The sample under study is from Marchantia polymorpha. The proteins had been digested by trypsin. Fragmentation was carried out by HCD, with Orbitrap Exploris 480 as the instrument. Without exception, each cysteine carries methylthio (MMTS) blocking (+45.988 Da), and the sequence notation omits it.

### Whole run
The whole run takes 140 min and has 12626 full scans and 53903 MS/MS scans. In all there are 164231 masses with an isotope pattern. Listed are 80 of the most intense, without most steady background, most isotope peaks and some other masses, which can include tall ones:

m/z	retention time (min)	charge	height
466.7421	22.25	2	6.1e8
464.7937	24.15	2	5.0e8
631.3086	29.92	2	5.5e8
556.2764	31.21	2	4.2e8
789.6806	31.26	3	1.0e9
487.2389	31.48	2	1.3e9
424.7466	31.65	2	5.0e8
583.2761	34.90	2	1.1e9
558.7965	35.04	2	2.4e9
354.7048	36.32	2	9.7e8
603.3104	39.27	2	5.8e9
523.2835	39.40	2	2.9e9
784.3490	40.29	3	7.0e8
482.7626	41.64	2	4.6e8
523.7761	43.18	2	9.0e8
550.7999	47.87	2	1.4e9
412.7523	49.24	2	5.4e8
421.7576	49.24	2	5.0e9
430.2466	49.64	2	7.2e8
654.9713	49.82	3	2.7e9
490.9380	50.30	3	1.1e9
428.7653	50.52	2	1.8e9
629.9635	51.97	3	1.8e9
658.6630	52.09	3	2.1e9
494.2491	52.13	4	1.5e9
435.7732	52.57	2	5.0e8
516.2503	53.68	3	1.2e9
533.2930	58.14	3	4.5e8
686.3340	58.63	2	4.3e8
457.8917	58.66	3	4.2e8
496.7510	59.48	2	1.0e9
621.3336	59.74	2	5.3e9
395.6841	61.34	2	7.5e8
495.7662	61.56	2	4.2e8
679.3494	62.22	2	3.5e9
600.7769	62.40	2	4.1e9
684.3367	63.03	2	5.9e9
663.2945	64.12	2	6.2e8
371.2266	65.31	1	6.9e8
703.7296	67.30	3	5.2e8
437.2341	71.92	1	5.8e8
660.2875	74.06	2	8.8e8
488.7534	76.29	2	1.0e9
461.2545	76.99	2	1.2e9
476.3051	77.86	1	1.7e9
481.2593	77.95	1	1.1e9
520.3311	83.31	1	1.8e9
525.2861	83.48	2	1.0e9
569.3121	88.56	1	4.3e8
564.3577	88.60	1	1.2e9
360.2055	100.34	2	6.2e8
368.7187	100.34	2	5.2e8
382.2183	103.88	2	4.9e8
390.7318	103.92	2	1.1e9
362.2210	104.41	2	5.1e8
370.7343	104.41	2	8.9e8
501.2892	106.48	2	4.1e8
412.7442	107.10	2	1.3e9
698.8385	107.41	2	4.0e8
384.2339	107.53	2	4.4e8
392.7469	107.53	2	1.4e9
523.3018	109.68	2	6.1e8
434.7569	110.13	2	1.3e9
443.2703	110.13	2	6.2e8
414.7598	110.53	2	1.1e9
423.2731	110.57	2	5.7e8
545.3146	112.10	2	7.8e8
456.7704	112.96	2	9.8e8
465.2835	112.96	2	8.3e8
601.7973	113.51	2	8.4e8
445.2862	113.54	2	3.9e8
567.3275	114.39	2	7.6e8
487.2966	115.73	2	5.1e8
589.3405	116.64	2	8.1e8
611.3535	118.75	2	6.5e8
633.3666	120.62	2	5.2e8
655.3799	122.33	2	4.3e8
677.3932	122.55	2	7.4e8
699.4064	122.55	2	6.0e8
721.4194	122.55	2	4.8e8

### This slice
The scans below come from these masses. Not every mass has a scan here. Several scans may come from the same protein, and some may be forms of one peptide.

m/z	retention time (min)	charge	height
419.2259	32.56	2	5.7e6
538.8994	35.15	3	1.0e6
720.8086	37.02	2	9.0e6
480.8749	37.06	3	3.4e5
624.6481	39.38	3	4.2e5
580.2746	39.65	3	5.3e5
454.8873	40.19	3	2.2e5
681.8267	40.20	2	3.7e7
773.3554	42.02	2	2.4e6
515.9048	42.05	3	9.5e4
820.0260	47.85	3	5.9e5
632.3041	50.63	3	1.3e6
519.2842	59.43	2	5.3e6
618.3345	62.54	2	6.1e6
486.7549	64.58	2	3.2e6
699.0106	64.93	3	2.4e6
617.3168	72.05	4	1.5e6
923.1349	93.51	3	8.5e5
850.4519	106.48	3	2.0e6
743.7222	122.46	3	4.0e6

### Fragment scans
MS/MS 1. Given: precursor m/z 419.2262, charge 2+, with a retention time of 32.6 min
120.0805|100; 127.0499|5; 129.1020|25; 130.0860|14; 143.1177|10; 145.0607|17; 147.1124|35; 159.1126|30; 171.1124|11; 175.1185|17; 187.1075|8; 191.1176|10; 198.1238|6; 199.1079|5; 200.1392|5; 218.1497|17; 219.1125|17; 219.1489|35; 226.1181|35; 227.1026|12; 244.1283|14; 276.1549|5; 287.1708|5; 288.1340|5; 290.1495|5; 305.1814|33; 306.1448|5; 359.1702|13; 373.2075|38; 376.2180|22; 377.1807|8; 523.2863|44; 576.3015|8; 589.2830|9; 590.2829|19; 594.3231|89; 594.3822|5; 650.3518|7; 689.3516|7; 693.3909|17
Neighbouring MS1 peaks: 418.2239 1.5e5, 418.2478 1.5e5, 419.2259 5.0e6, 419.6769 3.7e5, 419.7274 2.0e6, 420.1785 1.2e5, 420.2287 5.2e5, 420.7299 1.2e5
Top hit: GSVAFASAK - very strong
Source protein: Uncharacterized protein (AXG93_163s1270, A0A176VCA7)
What each peak is:
* 120.0805 = F immonium
* 127.0499 = b2-H2O
* 129.1020 = y1-H2O
* 130.0860 = y1-NH3
* 143.1177 = int. VA-CO
* 145.0607 = b2
* 147.1124 = y1
* 159.1126 = int. SV-CO
* 171.1124 = int. VA
* 187.1075 = int. SV
* 191.1176 = int. AF-CO
* 200.1392 = y2-H2O
* 218.1497 = y2
* 219.1125 = int. AF
* 226.1181 = b3-H2O
* 244.1283 = b3
* 287.1708 = y3-H2O
* 288.1340 = int. FAS-H2O
* 290.1495 = int. AFA
* 305.1814 = y3
* 306.1448 = int. FAS
* 376.2180 = y4
* 377.1807 = int. AFAS
* 523.2863 = y5
* 594.3231 = y6
* 693.3909 = y7

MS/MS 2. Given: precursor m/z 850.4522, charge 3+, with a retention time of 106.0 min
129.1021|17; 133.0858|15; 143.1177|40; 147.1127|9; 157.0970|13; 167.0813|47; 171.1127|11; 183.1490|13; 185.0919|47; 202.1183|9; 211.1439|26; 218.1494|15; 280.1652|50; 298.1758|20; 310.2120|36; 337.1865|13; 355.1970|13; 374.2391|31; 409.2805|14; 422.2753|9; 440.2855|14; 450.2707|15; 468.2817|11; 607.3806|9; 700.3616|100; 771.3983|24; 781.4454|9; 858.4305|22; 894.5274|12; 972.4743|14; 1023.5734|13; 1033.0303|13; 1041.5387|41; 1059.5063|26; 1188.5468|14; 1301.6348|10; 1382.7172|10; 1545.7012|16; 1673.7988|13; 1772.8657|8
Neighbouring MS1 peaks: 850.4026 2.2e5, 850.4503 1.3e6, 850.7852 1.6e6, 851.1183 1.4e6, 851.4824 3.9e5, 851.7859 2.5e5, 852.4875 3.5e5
Top hit: GLPSLPLVVKDELESNSAPNDGVAK - very strong
Source protein: Uncharacterized protein (AXG93_163s1270, A0A176VCA7)
What each peak is:
* 129.1021 = y1-H2O
* 143.1177 = a2
* 147.1127 = y1
* 157.0970 = int. GV
* 167.0813 = int. PS-H2O
* 171.1127 = b2
* 183.1490 = int. LP-CO
* 185.0919 = int. PS
* 211.1439 = int. LP
* 218.1494 = y2
* 280.1652 = int. LPS-H2O
* 298.1758 = int. LPS
* 310.2120 = int. PLV
* 337.1865 = b4-H2O
* 355.1970 = b4
* 374.2391 = y4
* 409.2805 = int. PLVV
* 440.2855 = a5
* 450.2707 = b5-H2O
* 468.2817 = b5
* 607.3806 = int. PSLPLV
* 700.3616 = y7
* 771.3983 = y8
* 858.4305 = y9
* 972.4743 = y10
* 1033.0303 = y20-NH3^2+
* 1041.5387 = y20^2+
* 1059.5063 = y11
* 1188.5468 = y12
* 1301.6348 = y13
* 1545.7012 = y15
* 1673.7988 = y16
* 1772.8657 = y17

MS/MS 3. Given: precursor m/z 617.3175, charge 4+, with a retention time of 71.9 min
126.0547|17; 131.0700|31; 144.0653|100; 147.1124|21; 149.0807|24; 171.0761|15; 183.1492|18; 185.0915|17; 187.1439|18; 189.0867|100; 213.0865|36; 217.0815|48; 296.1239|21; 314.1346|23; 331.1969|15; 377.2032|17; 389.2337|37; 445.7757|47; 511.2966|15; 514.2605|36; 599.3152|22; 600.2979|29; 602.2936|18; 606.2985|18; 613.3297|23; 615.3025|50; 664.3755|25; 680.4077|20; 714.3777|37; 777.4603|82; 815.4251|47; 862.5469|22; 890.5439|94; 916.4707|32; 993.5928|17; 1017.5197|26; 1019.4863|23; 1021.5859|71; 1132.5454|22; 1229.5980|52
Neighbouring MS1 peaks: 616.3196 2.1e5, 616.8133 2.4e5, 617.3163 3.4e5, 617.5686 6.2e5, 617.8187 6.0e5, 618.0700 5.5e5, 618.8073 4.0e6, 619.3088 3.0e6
Top hit: DTPLARPEIIMPDTTTTVHTEK - very strong
Source protein: Uncharacterized protein (AXG93_163s1270, A0A176VCA7)
What each peak is:
* 147.1124 = y1
* 185.0915 = int. PD-CO
* 189.0867 = a2
* 213.0865 = int. PD
* 217.0815 = b2
* 296.1239 = b3-H2O
* 314.1346 = b3
* 377.2032 = y3
* 514.2605 = y4
* 606.2985 = y11-H2O^2+
* 613.3297 = y5
* 615.3025 = y11^2+
* 664.3755 = int. PLARPE
* 714.3777 = y6
* 815.4251 = y7
* 916.4707 = y8
* 1017.5197 = y9
* 1132.5454 = y10
* 1229.5980 = y11

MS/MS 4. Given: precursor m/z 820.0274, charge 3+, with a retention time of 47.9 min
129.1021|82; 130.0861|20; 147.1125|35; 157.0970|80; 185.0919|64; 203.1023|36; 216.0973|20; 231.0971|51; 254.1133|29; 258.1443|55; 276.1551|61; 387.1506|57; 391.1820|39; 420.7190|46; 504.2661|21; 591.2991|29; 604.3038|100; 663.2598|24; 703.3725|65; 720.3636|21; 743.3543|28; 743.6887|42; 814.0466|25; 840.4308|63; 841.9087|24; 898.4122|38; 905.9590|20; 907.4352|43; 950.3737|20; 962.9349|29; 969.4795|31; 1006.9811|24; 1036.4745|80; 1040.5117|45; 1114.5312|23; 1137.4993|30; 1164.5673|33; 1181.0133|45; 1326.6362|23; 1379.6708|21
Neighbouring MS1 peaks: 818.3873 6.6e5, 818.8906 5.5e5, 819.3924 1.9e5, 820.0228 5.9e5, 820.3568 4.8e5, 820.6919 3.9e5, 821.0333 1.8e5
Top hit: PSSDFETADESQKESTQSIDEK - very strong
Source protein: Uncharacterized protein (AXG93_163s1270, A0A176VCA7)
What each peak is:
* 129.1021 = y1-H2O
* 130.0861 = y1-NH3
* 147.1125 = y1
* 157.0970 = a2
* 185.0919 = b2
* 203.1023 = int. ET-CO
* 216.0973 = int. SQ
* 231.0971 = int. ET
* 254.1133 = b3-H2O
* 258.1443 = y2-H2O
* 276.1551 = y2
* 387.1506 = b4
* 391.1820 = y3
* 504.2661 = y4
* 591.2991 = y5
* 663.2598 = b6
* 898.4122 = y16^2+
* 907.4352 = y8
* 950.3737 = b9
* 962.9349 = y17^2+
* 1036.4745 = y9
* 1137.4993 = y20^2+
* 1164.5673 = y10
* 1181.0133 = y21^2+
* 1379.6708 = y12

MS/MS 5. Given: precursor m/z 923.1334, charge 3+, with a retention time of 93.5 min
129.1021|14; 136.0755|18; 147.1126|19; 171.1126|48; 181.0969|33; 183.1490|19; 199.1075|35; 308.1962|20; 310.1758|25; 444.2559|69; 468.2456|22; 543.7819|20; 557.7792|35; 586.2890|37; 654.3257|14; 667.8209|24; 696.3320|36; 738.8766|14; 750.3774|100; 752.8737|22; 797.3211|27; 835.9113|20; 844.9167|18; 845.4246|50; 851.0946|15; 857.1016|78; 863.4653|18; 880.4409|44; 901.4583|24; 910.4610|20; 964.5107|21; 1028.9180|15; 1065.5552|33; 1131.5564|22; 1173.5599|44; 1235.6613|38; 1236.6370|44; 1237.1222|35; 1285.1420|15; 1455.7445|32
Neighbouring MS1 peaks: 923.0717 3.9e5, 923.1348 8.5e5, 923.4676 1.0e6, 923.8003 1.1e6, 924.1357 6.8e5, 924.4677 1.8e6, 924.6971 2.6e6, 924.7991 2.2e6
Top hit: PTPPITLNDEPHGYGLTTLPNASAYK - very strong
Source protein: Uncharacterized protein (AXG93_163s1270, A0A176VCA7)
What each peak is:
* 129.1021 = y1-H2O
* 136.0755 = Y immonium
* 147.1126 = y1
* 171.1126 = a2
* 181.0969 = b2-H2O
* 199.1075 = b2
* 308.1962 = int. PPI
* 310.1758 = y2
* 468.2456 = y4
* 750.3774 = y7
* 845.4246 = y16^2+
* 857.1016 = y24^3+
* 863.4653 = y8
* 964.5107 = y9
* 1065.5552 = y10
* 1131.5564 = y21^2+
* 1235.6613 = y12
* 1285.1420 = y24^2+
* 1455.7445 = y14

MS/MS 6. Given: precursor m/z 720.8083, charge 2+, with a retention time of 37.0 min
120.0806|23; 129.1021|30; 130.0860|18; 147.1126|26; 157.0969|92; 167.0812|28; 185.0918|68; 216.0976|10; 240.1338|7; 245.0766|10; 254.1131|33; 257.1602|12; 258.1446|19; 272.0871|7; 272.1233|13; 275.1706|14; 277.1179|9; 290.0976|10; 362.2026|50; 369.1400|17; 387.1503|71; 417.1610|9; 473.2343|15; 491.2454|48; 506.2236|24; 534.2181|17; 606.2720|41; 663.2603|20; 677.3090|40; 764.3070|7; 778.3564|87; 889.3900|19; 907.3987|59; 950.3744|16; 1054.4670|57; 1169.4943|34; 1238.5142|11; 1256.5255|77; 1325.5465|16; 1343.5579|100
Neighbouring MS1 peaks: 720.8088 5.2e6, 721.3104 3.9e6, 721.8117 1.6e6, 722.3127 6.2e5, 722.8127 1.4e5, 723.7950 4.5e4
Against scan 4, this peptide measures about 1017.46 Da lighter. The peaks in common include scan 4's b2, b4, b6, b9 and y1. Moved by the same mass: that scan's y12 to 362.2026 (y3 here).
Top hit: PSSDFETADESQK - very strong
Source protein: Uncharacterized protein (AXG93_163s1270, A0A176VCA7)
What each peak is:
* 120.0806 = F immonium
* 129.1021 = y1-H2O
* 130.0860 = y1-NH3
* 147.1126 = y1
* 157.0969 = a2
* 167.0812 = b2-H2O
* 185.0918 = b2
* 216.0976 = int. SQ
* 245.0766 = int. DE
* 254.1131 = b3-H2O
* 257.1602 = y2-H2O
* 258.1446 = y2-NH3
* 272.0871 = int. SSD-H2O
* 272.1233 = b3
* 275.1706 = y2
* 277.1179 = int. FE
* 290.0976 = int. SSD
* 362.2026 = y3
* 369.1400 = b4-H2O
* 387.1503 = b4
* 417.1610 = int. ETAD
* 473.2343 = y4-H2O
* 491.2454 = y4
* 506.2236 = a5
* 534.2181 = b5
* 606.2720 = y5
* 663.2603 = b6
* 677.3090 = y6
* 764.3070 = b7
* 778.3564 = y7
* 889.3900 = y8-H2O
* 907.3987 = y8
* 950.3744 = b9
* 1054.4670 = y9
* 1169.4943 = y10
* 1238.5142 = y11-H2O
* 1256.5255 = y11
* 1325.5465 = y12-H2O
* 1343.5579 = y12

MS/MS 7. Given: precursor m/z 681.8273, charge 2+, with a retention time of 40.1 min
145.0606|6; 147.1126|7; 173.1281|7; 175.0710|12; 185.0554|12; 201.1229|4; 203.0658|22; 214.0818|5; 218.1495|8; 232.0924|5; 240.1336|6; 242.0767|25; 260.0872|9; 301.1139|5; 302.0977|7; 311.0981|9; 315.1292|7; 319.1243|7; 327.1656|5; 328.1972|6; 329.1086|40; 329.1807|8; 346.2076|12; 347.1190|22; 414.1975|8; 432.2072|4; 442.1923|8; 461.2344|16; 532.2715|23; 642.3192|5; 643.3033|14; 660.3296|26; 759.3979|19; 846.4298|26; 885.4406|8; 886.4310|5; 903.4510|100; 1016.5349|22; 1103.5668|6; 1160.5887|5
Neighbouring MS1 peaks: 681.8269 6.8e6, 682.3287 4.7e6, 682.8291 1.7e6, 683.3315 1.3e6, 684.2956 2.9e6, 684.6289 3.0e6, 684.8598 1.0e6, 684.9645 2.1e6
Top hit: DSGSLGSVQADQAK - very strong
Source protein: Uncharacterized protein (AXG93_163s1270, A0A176VCA7)
What each peak is:
* 145.0606 = int. SG
* 147.1126 = y1
* 175.0710 = a2
* 185.0554 = b2-H2O
* 201.1229 = y2-NH3
* 203.0658 = b2
* 218.1495 = y2
* 232.0924 = a3
* 242.0767 = b3-H2O
* 260.0872 = b3
* 315.1292 = int. QAD
* 319.1243 = a4
* 328.1972 = y3-H2O
* 329.1086 = b4-H2O
* 329.1807 = y3-NH3
* 346.2076 = y3
* 347.1190 = b4
* 414.1975 = int. VQAD
* 442.1923 = b5-H2O
* 461.2344 = y4
* 532.2715 = y5
* 642.3192 = y6-H2O
* 643.3033 = y6-NH3
* 660.3296 = y6
* 759.3979 = y7
* 846.4298 = y8
* 885.4406 = y9-H2O
* 886.4310 = y9-NH3
* 903.4510 = y9
* 1016.5349 = y10
* 1103.5668 = y11
* 1160.5887 = y12

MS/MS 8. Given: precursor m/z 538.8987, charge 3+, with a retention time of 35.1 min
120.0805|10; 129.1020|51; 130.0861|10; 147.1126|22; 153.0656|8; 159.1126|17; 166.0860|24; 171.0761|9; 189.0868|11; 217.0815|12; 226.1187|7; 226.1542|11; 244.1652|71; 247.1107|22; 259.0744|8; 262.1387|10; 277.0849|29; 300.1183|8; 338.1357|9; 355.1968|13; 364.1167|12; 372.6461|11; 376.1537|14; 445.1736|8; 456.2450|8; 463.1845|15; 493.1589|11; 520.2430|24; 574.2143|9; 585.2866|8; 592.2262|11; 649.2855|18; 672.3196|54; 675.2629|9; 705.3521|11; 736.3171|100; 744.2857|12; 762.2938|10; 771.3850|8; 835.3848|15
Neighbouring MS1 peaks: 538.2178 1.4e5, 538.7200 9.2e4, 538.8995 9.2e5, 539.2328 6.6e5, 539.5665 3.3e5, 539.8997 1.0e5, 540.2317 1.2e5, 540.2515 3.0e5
Top hit: VM(ox)ESETSVSEM(ox)EPK - very strong
Source protein: Uncharacterized protein (AXG93_163s1270, A0A176VCA7)
What each peak is:
* 129.1020 = y1-H2O
* 130.0861 = y1-NH3
* 147.1126 = y1
* 171.0761 = int. TS-H2O
* 189.0868 = int. TS
* 217.0815 = int. ES
* 226.1542 = y2-H2O
* 244.1652 = y2
* 247.1107 = b2
* 259.0744 = int. M(ox)E-H2O
* 277.0849 = int. M(ox)E
* 355.1968 = y3-H2O
* 364.1167 = int. M(ox)ES
* 376.1537 = b3
* 445.1736 = b4-H2O
* 456.2450 = y4-CH4SO
* 463.1845 = b4
* 493.1589 = int. M(ox)ESE
* 520.2430 = y4
* 574.2143 = b5-H2O
* 585.2866 = y5-CH4SO
* 592.2262 = b5
* 649.2855 = y5
* 672.3196 = y6-CH4SO
* 675.2629 = b6-H2O
* 736.3171 = y6
* 762.2938 = b7-H2O
* 771.3850 = y7-CH4SO
* 835.3848 = y7

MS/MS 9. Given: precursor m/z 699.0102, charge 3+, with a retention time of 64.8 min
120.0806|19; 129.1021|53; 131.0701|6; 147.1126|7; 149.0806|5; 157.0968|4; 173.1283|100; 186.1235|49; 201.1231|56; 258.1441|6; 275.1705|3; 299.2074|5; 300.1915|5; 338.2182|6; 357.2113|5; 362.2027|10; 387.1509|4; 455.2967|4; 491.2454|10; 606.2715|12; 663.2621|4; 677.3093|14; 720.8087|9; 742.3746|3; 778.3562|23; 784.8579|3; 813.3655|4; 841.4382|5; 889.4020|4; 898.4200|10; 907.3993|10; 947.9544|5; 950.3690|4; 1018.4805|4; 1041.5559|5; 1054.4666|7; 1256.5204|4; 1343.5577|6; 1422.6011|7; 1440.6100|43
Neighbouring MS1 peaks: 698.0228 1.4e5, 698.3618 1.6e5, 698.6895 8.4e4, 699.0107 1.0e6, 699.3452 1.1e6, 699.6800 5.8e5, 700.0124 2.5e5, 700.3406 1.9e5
Against scan 6, this peptide measures about 654.41 Da heavier. Shared peaks include scan 6's y4, y5, y6, y7, y8, y9, y11 and y12. Shifted by that mass: scan 6's b4 to 1041.5559 (b11 here).
Top hit: SLVGLGKPSSDFETADESQK - very strong
Source protein: Uncharacterized protein (AXG93_163s1270, A0A176VCA7)
What each peak is:
* 120.0806 = F immonium
* 129.1021 = y1-H2O
* 147.1126 = y1
* 157.0968 = int. VG
* 173.1283 = a2
* 186.1235 = int. GK
* 201.1231 = b2
* 258.1441 = y2-NH3
* 275.1705 = y2
* 299.2074 = int. LGK
* 300.1915 = b3
* 357.2113 = b4
* 362.2027 = y3
* 387.1509 = int. PSSD
* 491.2454 = y4
* 606.2715 = y5
* 663.2621 = int. PSSDFE
* 677.3093 = y6
* 720.8087 = y13^2+
* 778.3562 = y7
* 784.8579 = y14^2+
* 813.3655 = y15^2+
* 898.4200 = y17^2+
* 907.3993 = y8
* 947.9544 = y18^2+
* 1041.5559 = b11
* 1054.4666 = y9
* 1256.5204 = y11
* 1343.5577 = y12
* 1422.6011 = y13-H2O
* 1440.6100 = y13

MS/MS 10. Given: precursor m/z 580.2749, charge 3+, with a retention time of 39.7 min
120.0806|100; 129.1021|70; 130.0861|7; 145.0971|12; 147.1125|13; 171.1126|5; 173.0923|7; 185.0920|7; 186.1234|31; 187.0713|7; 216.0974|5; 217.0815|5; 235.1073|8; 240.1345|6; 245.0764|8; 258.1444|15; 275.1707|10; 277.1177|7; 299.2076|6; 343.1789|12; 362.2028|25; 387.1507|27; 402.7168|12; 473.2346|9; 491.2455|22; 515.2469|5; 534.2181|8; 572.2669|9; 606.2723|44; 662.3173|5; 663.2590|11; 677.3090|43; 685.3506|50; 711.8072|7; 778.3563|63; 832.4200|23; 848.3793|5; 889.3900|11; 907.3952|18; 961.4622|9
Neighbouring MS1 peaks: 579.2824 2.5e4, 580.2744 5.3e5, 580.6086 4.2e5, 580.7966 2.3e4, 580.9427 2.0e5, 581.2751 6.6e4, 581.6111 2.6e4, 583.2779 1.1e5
Relative to scan 6, this peptide measures about 298.20 Da heavier. Recurring here: scan 6's y1, y2, y3, y4, y5, y6, y7 and y8. Moved by the same mass: that scan's b4 to 685.3506 (b7 here), b5 to 832.4200 (b8 here), b6 to 961.4622 (b9 here).
Top hit: LGKPSSDFETADESQK - very strong
Source protein: Uncharacterized protein (AXG93_163s1270, A0A176VCA7)
What each peak is:
* 120.0806 = F immonium
* 129.1021 = y1-H2O
* 130.0861 = y1-NH3
* 147.1125 = y1
* 171.1126 = b2
* 173.0923 = y3-NH3^2+
* 185.0920 = int. PS
* 186.1234 = int. GK
* 187.0713 = int. AD
* 216.0974 = int. SQ
* 217.0815 = int. ES
* 245.0764 = int. DE
* 258.1444 = y2-NH3
* 275.1707 = y2
* 277.1177 = int. FE
* 299.2076 = b3
* 343.1789 = b7^2+
* 362.2028 = y3
* 387.1507 = int. PSSD
* 473.2346 = y4-H2O
* 491.2455 = y4
* 534.2181 = int. PSSDF
* 606.2723 = y5
* 663.2590 = int. PSSDFE
* 677.3090 = y6
* 685.3506 = b7
* 711.8072 = y13-H2O^2+
* 778.3563 = y7
* 832.4200 = b8
* 889.3900 = y8-H2O
* 907.3952 = y8
* 961.4622 = b9

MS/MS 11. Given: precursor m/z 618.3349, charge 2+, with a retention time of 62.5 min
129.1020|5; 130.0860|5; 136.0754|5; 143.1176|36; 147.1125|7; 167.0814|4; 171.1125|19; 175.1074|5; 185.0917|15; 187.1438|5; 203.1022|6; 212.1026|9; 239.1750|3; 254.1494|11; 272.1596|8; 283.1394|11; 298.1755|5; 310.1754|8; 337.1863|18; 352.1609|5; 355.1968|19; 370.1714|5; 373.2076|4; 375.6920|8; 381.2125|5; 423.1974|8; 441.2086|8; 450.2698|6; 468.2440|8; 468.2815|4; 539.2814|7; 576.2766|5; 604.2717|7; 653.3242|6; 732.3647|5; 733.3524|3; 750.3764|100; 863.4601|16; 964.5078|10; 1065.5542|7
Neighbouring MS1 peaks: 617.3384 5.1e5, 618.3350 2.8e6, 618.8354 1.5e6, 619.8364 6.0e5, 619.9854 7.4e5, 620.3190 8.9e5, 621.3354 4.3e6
Relative to scan 5, the neutral mass is about 1531.72 Da lighter. Recurring here: that scan's y1, y2, y4, y7, y8, y9 and y10.
Top hit: GLTTLPNASAYK - very strong
Source protein: Uncharacterized protein (AXG93_163s1270, A0A176VCA7)
What each peak is:
* 129.1020 = y1-H2O
* 130.0860 = y1-NH3
* 136.0754 = Y immonium
* 143.1176 = a2
* 147.1125 = y1
* 171.1125 = b2
* 175.1074 = int. TT-CO
* 185.0917 = int. TT-H2O
* 203.1022 = int. TT
* 212.1026 = int. PN
* 254.1494 = b3-H2O
* 272.1596 = b3
* 283.1394 = int. PNA
* 310.1754 = y2
* 355.1968 = b4-H2O
* 370.1714 = int. PNAS
* 373.2076 = b4
* 375.6920 = y7^2+
* 381.2125 = y3
* 441.2086 = int. PNASA
* 468.2440 = y4
* 468.2815 = b5-H2O
* 539.2814 = y5
* 604.2717 = int. PNASAY
* 653.3242 = y6
* 732.3647 = y7-H2O
* 733.3524 = y7-NH3
* 750.3764 = y7
* 863.4601 = y8
* 964.5078 = y9
* 1065.5542 = y10

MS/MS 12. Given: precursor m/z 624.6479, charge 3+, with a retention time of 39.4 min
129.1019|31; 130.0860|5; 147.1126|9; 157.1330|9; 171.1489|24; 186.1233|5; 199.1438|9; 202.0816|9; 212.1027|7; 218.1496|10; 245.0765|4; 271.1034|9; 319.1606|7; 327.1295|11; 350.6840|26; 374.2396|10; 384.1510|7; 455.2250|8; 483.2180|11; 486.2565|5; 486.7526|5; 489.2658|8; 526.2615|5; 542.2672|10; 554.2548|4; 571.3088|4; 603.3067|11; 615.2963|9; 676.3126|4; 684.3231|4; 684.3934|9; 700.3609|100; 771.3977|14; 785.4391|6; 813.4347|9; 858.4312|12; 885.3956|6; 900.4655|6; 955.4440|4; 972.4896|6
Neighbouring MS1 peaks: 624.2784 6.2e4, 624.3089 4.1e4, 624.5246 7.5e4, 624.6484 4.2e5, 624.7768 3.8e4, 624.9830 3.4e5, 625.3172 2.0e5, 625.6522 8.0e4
Against scan 2, the neutral mass is about 677.41 Da lighter. The peaks in common include that scan's y1, y2, y4, y7, y8 and y9.
Top hit: VVKDELESNSAPNDGVAK - very strong
Source protein: Uncharacterized protein (AXG93_163s1270, A0A176VCA7)
What each peak is:
* 129.1019 = y1-H2O
* 130.0860 = y1-NH3
* 147.1126 = y1
* 171.1489 = a2
* 199.1438 = b2
* 202.0816 = int. SN
* 212.1027 = int. PN
* 218.1496 = y2
* 245.0765 = int. DE
* 327.1295 = int. PND
* 350.6840 = y7^2+
* 374.2396 = y4
* 384.1510 = int. PNDG
* 483.2180 = int. PNDGV
* 486.2565 = int. KDEL
* 489.2658 = y5
* 542.2672 = b10-H2O^2+
* 554.2548 = int. PNDGVA
* 571.3088 = b5
* 603.3067 = y6
* 684.3934 = b6
* 700.3609 = y7
* 771.3977 = y8
* 785.4391 = a7
* 813.4347 = b7
* 858.4312 = y9
* 900.4655 = b8
* 955.4440 = y10-NH3

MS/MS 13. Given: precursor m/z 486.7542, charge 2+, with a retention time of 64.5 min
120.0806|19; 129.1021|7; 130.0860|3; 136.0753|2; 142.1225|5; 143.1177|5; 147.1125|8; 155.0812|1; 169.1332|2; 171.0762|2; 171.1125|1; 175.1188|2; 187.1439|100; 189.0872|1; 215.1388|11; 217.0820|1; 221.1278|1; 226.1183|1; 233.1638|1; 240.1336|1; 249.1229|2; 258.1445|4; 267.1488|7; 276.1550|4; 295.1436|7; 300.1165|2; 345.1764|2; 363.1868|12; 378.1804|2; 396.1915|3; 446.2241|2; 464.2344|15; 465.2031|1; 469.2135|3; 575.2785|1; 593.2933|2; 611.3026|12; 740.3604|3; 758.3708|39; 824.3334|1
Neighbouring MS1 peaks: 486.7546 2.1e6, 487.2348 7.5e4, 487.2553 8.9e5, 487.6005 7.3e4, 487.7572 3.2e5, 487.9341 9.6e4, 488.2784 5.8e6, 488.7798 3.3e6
Top hit: TIFFTSEK - very strong
Source protein: Uncharacterized protein (AXG93_163s1270, A0A176VCA7)
What each peak is:
* 120.0806 = F immonium
* 129.1021 = y1-H2O
* 130.0860 = y1-NH3
* 147.1125 = y1
* 171.0762 = int. TS-H2O
* 187.1439 = a2
* 189.0872 = int. TS
* 215.1388 = b2
* 217.0820 = int. SE
* 221.1278 = int. FT-CO
* 249.1229 = int. FT
* 258.1445 = y2-H2O
* 267.1488 = int. FF-CO
* 276.1550 = y2
* 295.1436 = int. FF
* 345.1764 = y3-H2O
* 363.1868 = y3
* 378.1804 = int. FFT-H2O
* 396.1915 = int. FFT
* 446.2241 = y4-H2O
* 464.2344 = y4
* 593.2933 = y5-H2O
* 611.3026 = y5
* 740.3604 = y6-H2O
* 758.3708 = y6

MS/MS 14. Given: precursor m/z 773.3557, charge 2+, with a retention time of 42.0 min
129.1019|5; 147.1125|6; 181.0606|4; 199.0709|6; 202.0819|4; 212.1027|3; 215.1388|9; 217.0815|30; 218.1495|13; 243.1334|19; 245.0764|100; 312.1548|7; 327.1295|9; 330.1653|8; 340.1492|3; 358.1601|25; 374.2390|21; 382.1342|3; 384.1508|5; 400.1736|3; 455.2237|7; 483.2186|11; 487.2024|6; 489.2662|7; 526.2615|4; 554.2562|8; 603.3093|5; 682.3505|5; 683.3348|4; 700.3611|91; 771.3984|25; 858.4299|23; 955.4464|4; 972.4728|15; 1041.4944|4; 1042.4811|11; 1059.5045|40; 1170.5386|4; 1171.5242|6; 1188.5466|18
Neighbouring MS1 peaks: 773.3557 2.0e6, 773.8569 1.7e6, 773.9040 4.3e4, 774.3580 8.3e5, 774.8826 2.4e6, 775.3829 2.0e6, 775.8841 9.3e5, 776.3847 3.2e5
Relative to scan 12, the neutral mass is about 326.23 Da lighter. The peaks in common include that scan's y1, y2, y4, y5, y6, y7, y8 and y9. Shifted by that mass: scan 12's b5 to 245.0764 (b2 here), b6 to 358.1601 (b3 here), b7 to 487.2024 (b4 here).
Top hit: DELESNSAPNDGVAK - very strong
Source protein: Uncharacterized protein (AXG93_163s1270, A0A176VCA7)
What each peak is:
* 129.1019 = y1-H2O
* 147.1125 = y1
* 202.0819 = int. SN
* 212.1027 = int. PN
* 215.1388 = int. EL-CO
* 217.0815 = a2
* 218.1495 = y2
* 243.1334 = int. EL
* 245.0764 = b2
* 327.1295 = int. PND
* 330.1653 = a3
* 340.1492 = b3-H2O
* 358.1601 = b3
* 374.2390 = y4
* 384.1508 = int. PNDG
* 483.2186 = int. PNDGV
* 487.2024 = b4
* 489.2662 = y5
* 554.2562 = int. PNDGVA
* 603.3093 = y6
* 682.3505 = y7-H2O
* 683.3348 = y7-NH3
* 700.3611 = y7
* 771.3984 = y8
* 858.4299 = y9
* 955.4464 = y10-NH3
* 972.4728 = y10
* 1041.4944 = y11-H2O
* 1042.4811 = y11-NH3
* 1059.5045 = y11
* 1170.5386 = y12-H2O
* 1171.5242 = y12-NH3
* 1188.5466 = y12

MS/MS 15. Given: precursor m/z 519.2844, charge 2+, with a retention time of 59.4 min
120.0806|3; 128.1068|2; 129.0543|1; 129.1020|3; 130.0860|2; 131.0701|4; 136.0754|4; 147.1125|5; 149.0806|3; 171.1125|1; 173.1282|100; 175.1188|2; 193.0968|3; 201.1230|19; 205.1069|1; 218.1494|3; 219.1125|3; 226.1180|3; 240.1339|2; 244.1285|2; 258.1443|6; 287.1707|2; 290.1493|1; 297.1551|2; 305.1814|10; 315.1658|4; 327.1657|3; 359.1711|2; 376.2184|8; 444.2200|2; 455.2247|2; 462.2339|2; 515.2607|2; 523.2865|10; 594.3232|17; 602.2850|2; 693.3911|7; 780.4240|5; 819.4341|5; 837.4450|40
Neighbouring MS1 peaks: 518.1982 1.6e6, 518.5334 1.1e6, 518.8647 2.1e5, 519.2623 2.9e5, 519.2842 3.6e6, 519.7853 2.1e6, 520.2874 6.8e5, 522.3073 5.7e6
Relative to scan 1, the neutral mass is about 200.12 Da heavier. Recurring here: scan 1's y1, y2, y3, y4, y5, y6 and y7.
Top hit: SLGSVAFASAK - very strong
Source protein: Uncharacterized protein (AXG93_163s1270, A0A176VCA7)
What each peak is:
* 120.0806 = F immonium
* 129.1020 = y1-H2O
* 130.0860 = y1-NH3
* 147.1125 = y1
* 171.1125 = int. LG
* 173.1282 = a2
* 201.1230 = b2
* 218.1494 = y2
* 219.1125 = int. AF
* 226.1180 = int. GSV-H2O
* 240.1339 = b3-H2O
* 244.1285 = int. GSV
* 258.1443 = b3
* 287.1707 = y3-H2O
* 290.1493 = int. AFA
* 305.1814 = y3
* 315.1658 = int. GSVA
* 327.1657 = b4-H2O
* 376.2184 = y4
* 523.2865 = y5
* 594.3232 = y6
* 693.3911 = y7
* 780.4240 = y8
* 819.4341 = y9-H2O
* 837.4450 = y9

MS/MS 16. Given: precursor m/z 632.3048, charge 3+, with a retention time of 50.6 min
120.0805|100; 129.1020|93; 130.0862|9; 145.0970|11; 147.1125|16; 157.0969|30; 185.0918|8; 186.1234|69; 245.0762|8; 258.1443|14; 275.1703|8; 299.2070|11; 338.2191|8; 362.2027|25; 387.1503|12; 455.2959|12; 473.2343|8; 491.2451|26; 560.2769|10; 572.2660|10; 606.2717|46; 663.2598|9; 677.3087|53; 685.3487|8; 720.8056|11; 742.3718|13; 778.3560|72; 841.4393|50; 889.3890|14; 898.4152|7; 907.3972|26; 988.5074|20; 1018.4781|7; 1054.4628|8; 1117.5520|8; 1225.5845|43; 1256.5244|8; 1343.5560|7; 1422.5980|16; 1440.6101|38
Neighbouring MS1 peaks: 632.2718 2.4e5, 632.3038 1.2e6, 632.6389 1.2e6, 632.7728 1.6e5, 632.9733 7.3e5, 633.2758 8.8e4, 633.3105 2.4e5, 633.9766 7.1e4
Relative to scan 10, the neutral mass is about 156.09 Da heavier. Shared peaks include scan 10's y1, y2, y3, y4, y5, y6, y7 and y8. Shifted by that mass: scan 10's b3 to 455.2959 (b5 here), b7 to 841.4393 (b9 here), b8 to 988.5074 (b10 here), b9 to 1117.5520 (b11 here).
Top hit: VGLGKPSSDFETADESQK - very strong
Source protein: Uncharacterized protein (AXG93_163s1270, A0A176VCA7)
What each peak is:
* 120.0805 = F immonium
* 129.1020 = a2
* 130.0862 = y1-NH3
* 147.1125 = y1
* 157.0969 = b2
* 185.0918 = int. PS
* 186.1234 = int. GK
* 245.0762 = int. DE
* 258.1443 = y2-NH3
* 275.1703 = y2
* 299.2070 = int. LGK
* 362.2027 = y3
* 387.1503 = int. PSSD
* 455.2959 = b5
* 473.2343 = y4-H2O
* 491.2451 = y4
* 606.2717 = y5
* 663.2598 = int. PSSDFE
* 677.3087 = y6
* 720.8056 = y13^2+
* 778.3560 = y7
* 841.4393 = b9
* 889.3890 = y8-H2O
* 898.4152 = y17^2+
* 907.3972 = y8
* 988.5074 = b10
* 1054.4628 = y9
* 1117.5520 = b11
* 1256.5244 = y11
* 1343.5560 = y12
* 1422.5980 = y13-H2O
* 1440.6101 = y13

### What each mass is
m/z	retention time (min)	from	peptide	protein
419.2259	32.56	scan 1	GSVAFASAK	Uncharacterized protein (A0A176VCA7)
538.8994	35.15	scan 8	VM(ox)ESETSVSEM(ox)EPK	Uncharacterized protein (A0A176VCA7)
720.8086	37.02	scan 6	PSSDFETADESQK	Uncharacterized protein (A0A176VCA7)
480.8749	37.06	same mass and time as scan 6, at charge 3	PSSDFETADESQK	Uncharacterized protein (A0A176VCA7)
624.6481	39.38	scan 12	VVKDELESNSAPNDGVAK	Uncharacterized protein (A0A176VCA7)
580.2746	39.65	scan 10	LGKPSSDFETADESQK	Uncharacterized protein (A0A176VCA7)
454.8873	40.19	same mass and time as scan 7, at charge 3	DSGSLGSVQADQAK	Uncharacterized protein (A0A176VCA7)
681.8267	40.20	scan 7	DSGSLGSVQADQAK	Uncharacterized protein (A0A176VCA7)
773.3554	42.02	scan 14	DELESNSAPNDGVAK	Uncharacterized protein (A0A176VCA7)
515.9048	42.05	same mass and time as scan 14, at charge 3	DELESNSAPNDGVAK	Uncharacterized protein (A0A176VCA7)
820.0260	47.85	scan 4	PSSDFETADESQKESTQSIDEK	Uncharacterized protein (A0A176VCA7)
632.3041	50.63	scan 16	VGLGKPSSDFETADESQK	Uncharacterized protein (A0A176VCA7)
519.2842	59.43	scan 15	SLGSVAFASAK	Uncharacterized protein (A0A176VCA7)
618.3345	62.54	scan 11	GLTTLPNASAYK	Uncharacterized protein (A0A176VCA7)
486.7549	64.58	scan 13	TIFFTSEK	Uncharacterized protein (A0A176VCA7)
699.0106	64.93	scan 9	SLVGLGKPSSDFETADESQK	Uncharacterized protein (A0A176VCA7)
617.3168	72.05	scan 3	DTPLARPEIIMPDTTTTVHTEK	Uncharacterized protein (A0A176VCA7)
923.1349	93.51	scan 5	PTPPITLNDEPHGYGLTTLPNASAYK	Uncharacterized protein (A0A176VCA7)
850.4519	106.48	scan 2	GLPSLPLVVKDELESNSAPNDGVAK	Uncharacterized protein (A0A176VCA7)
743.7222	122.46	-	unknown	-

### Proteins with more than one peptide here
- Scans 1, 2, 3, 4, 5, 6, 7, 8, 9, 10, 11, 12, 13, 14, 15 and 16: 16 peptides of Uncharacterized protein (AXG93_163s1270, A0A176VCA7). These scans cover residues 818-831, 846-932, 936-949, 951-958 and 967-992 of its 1384 residues.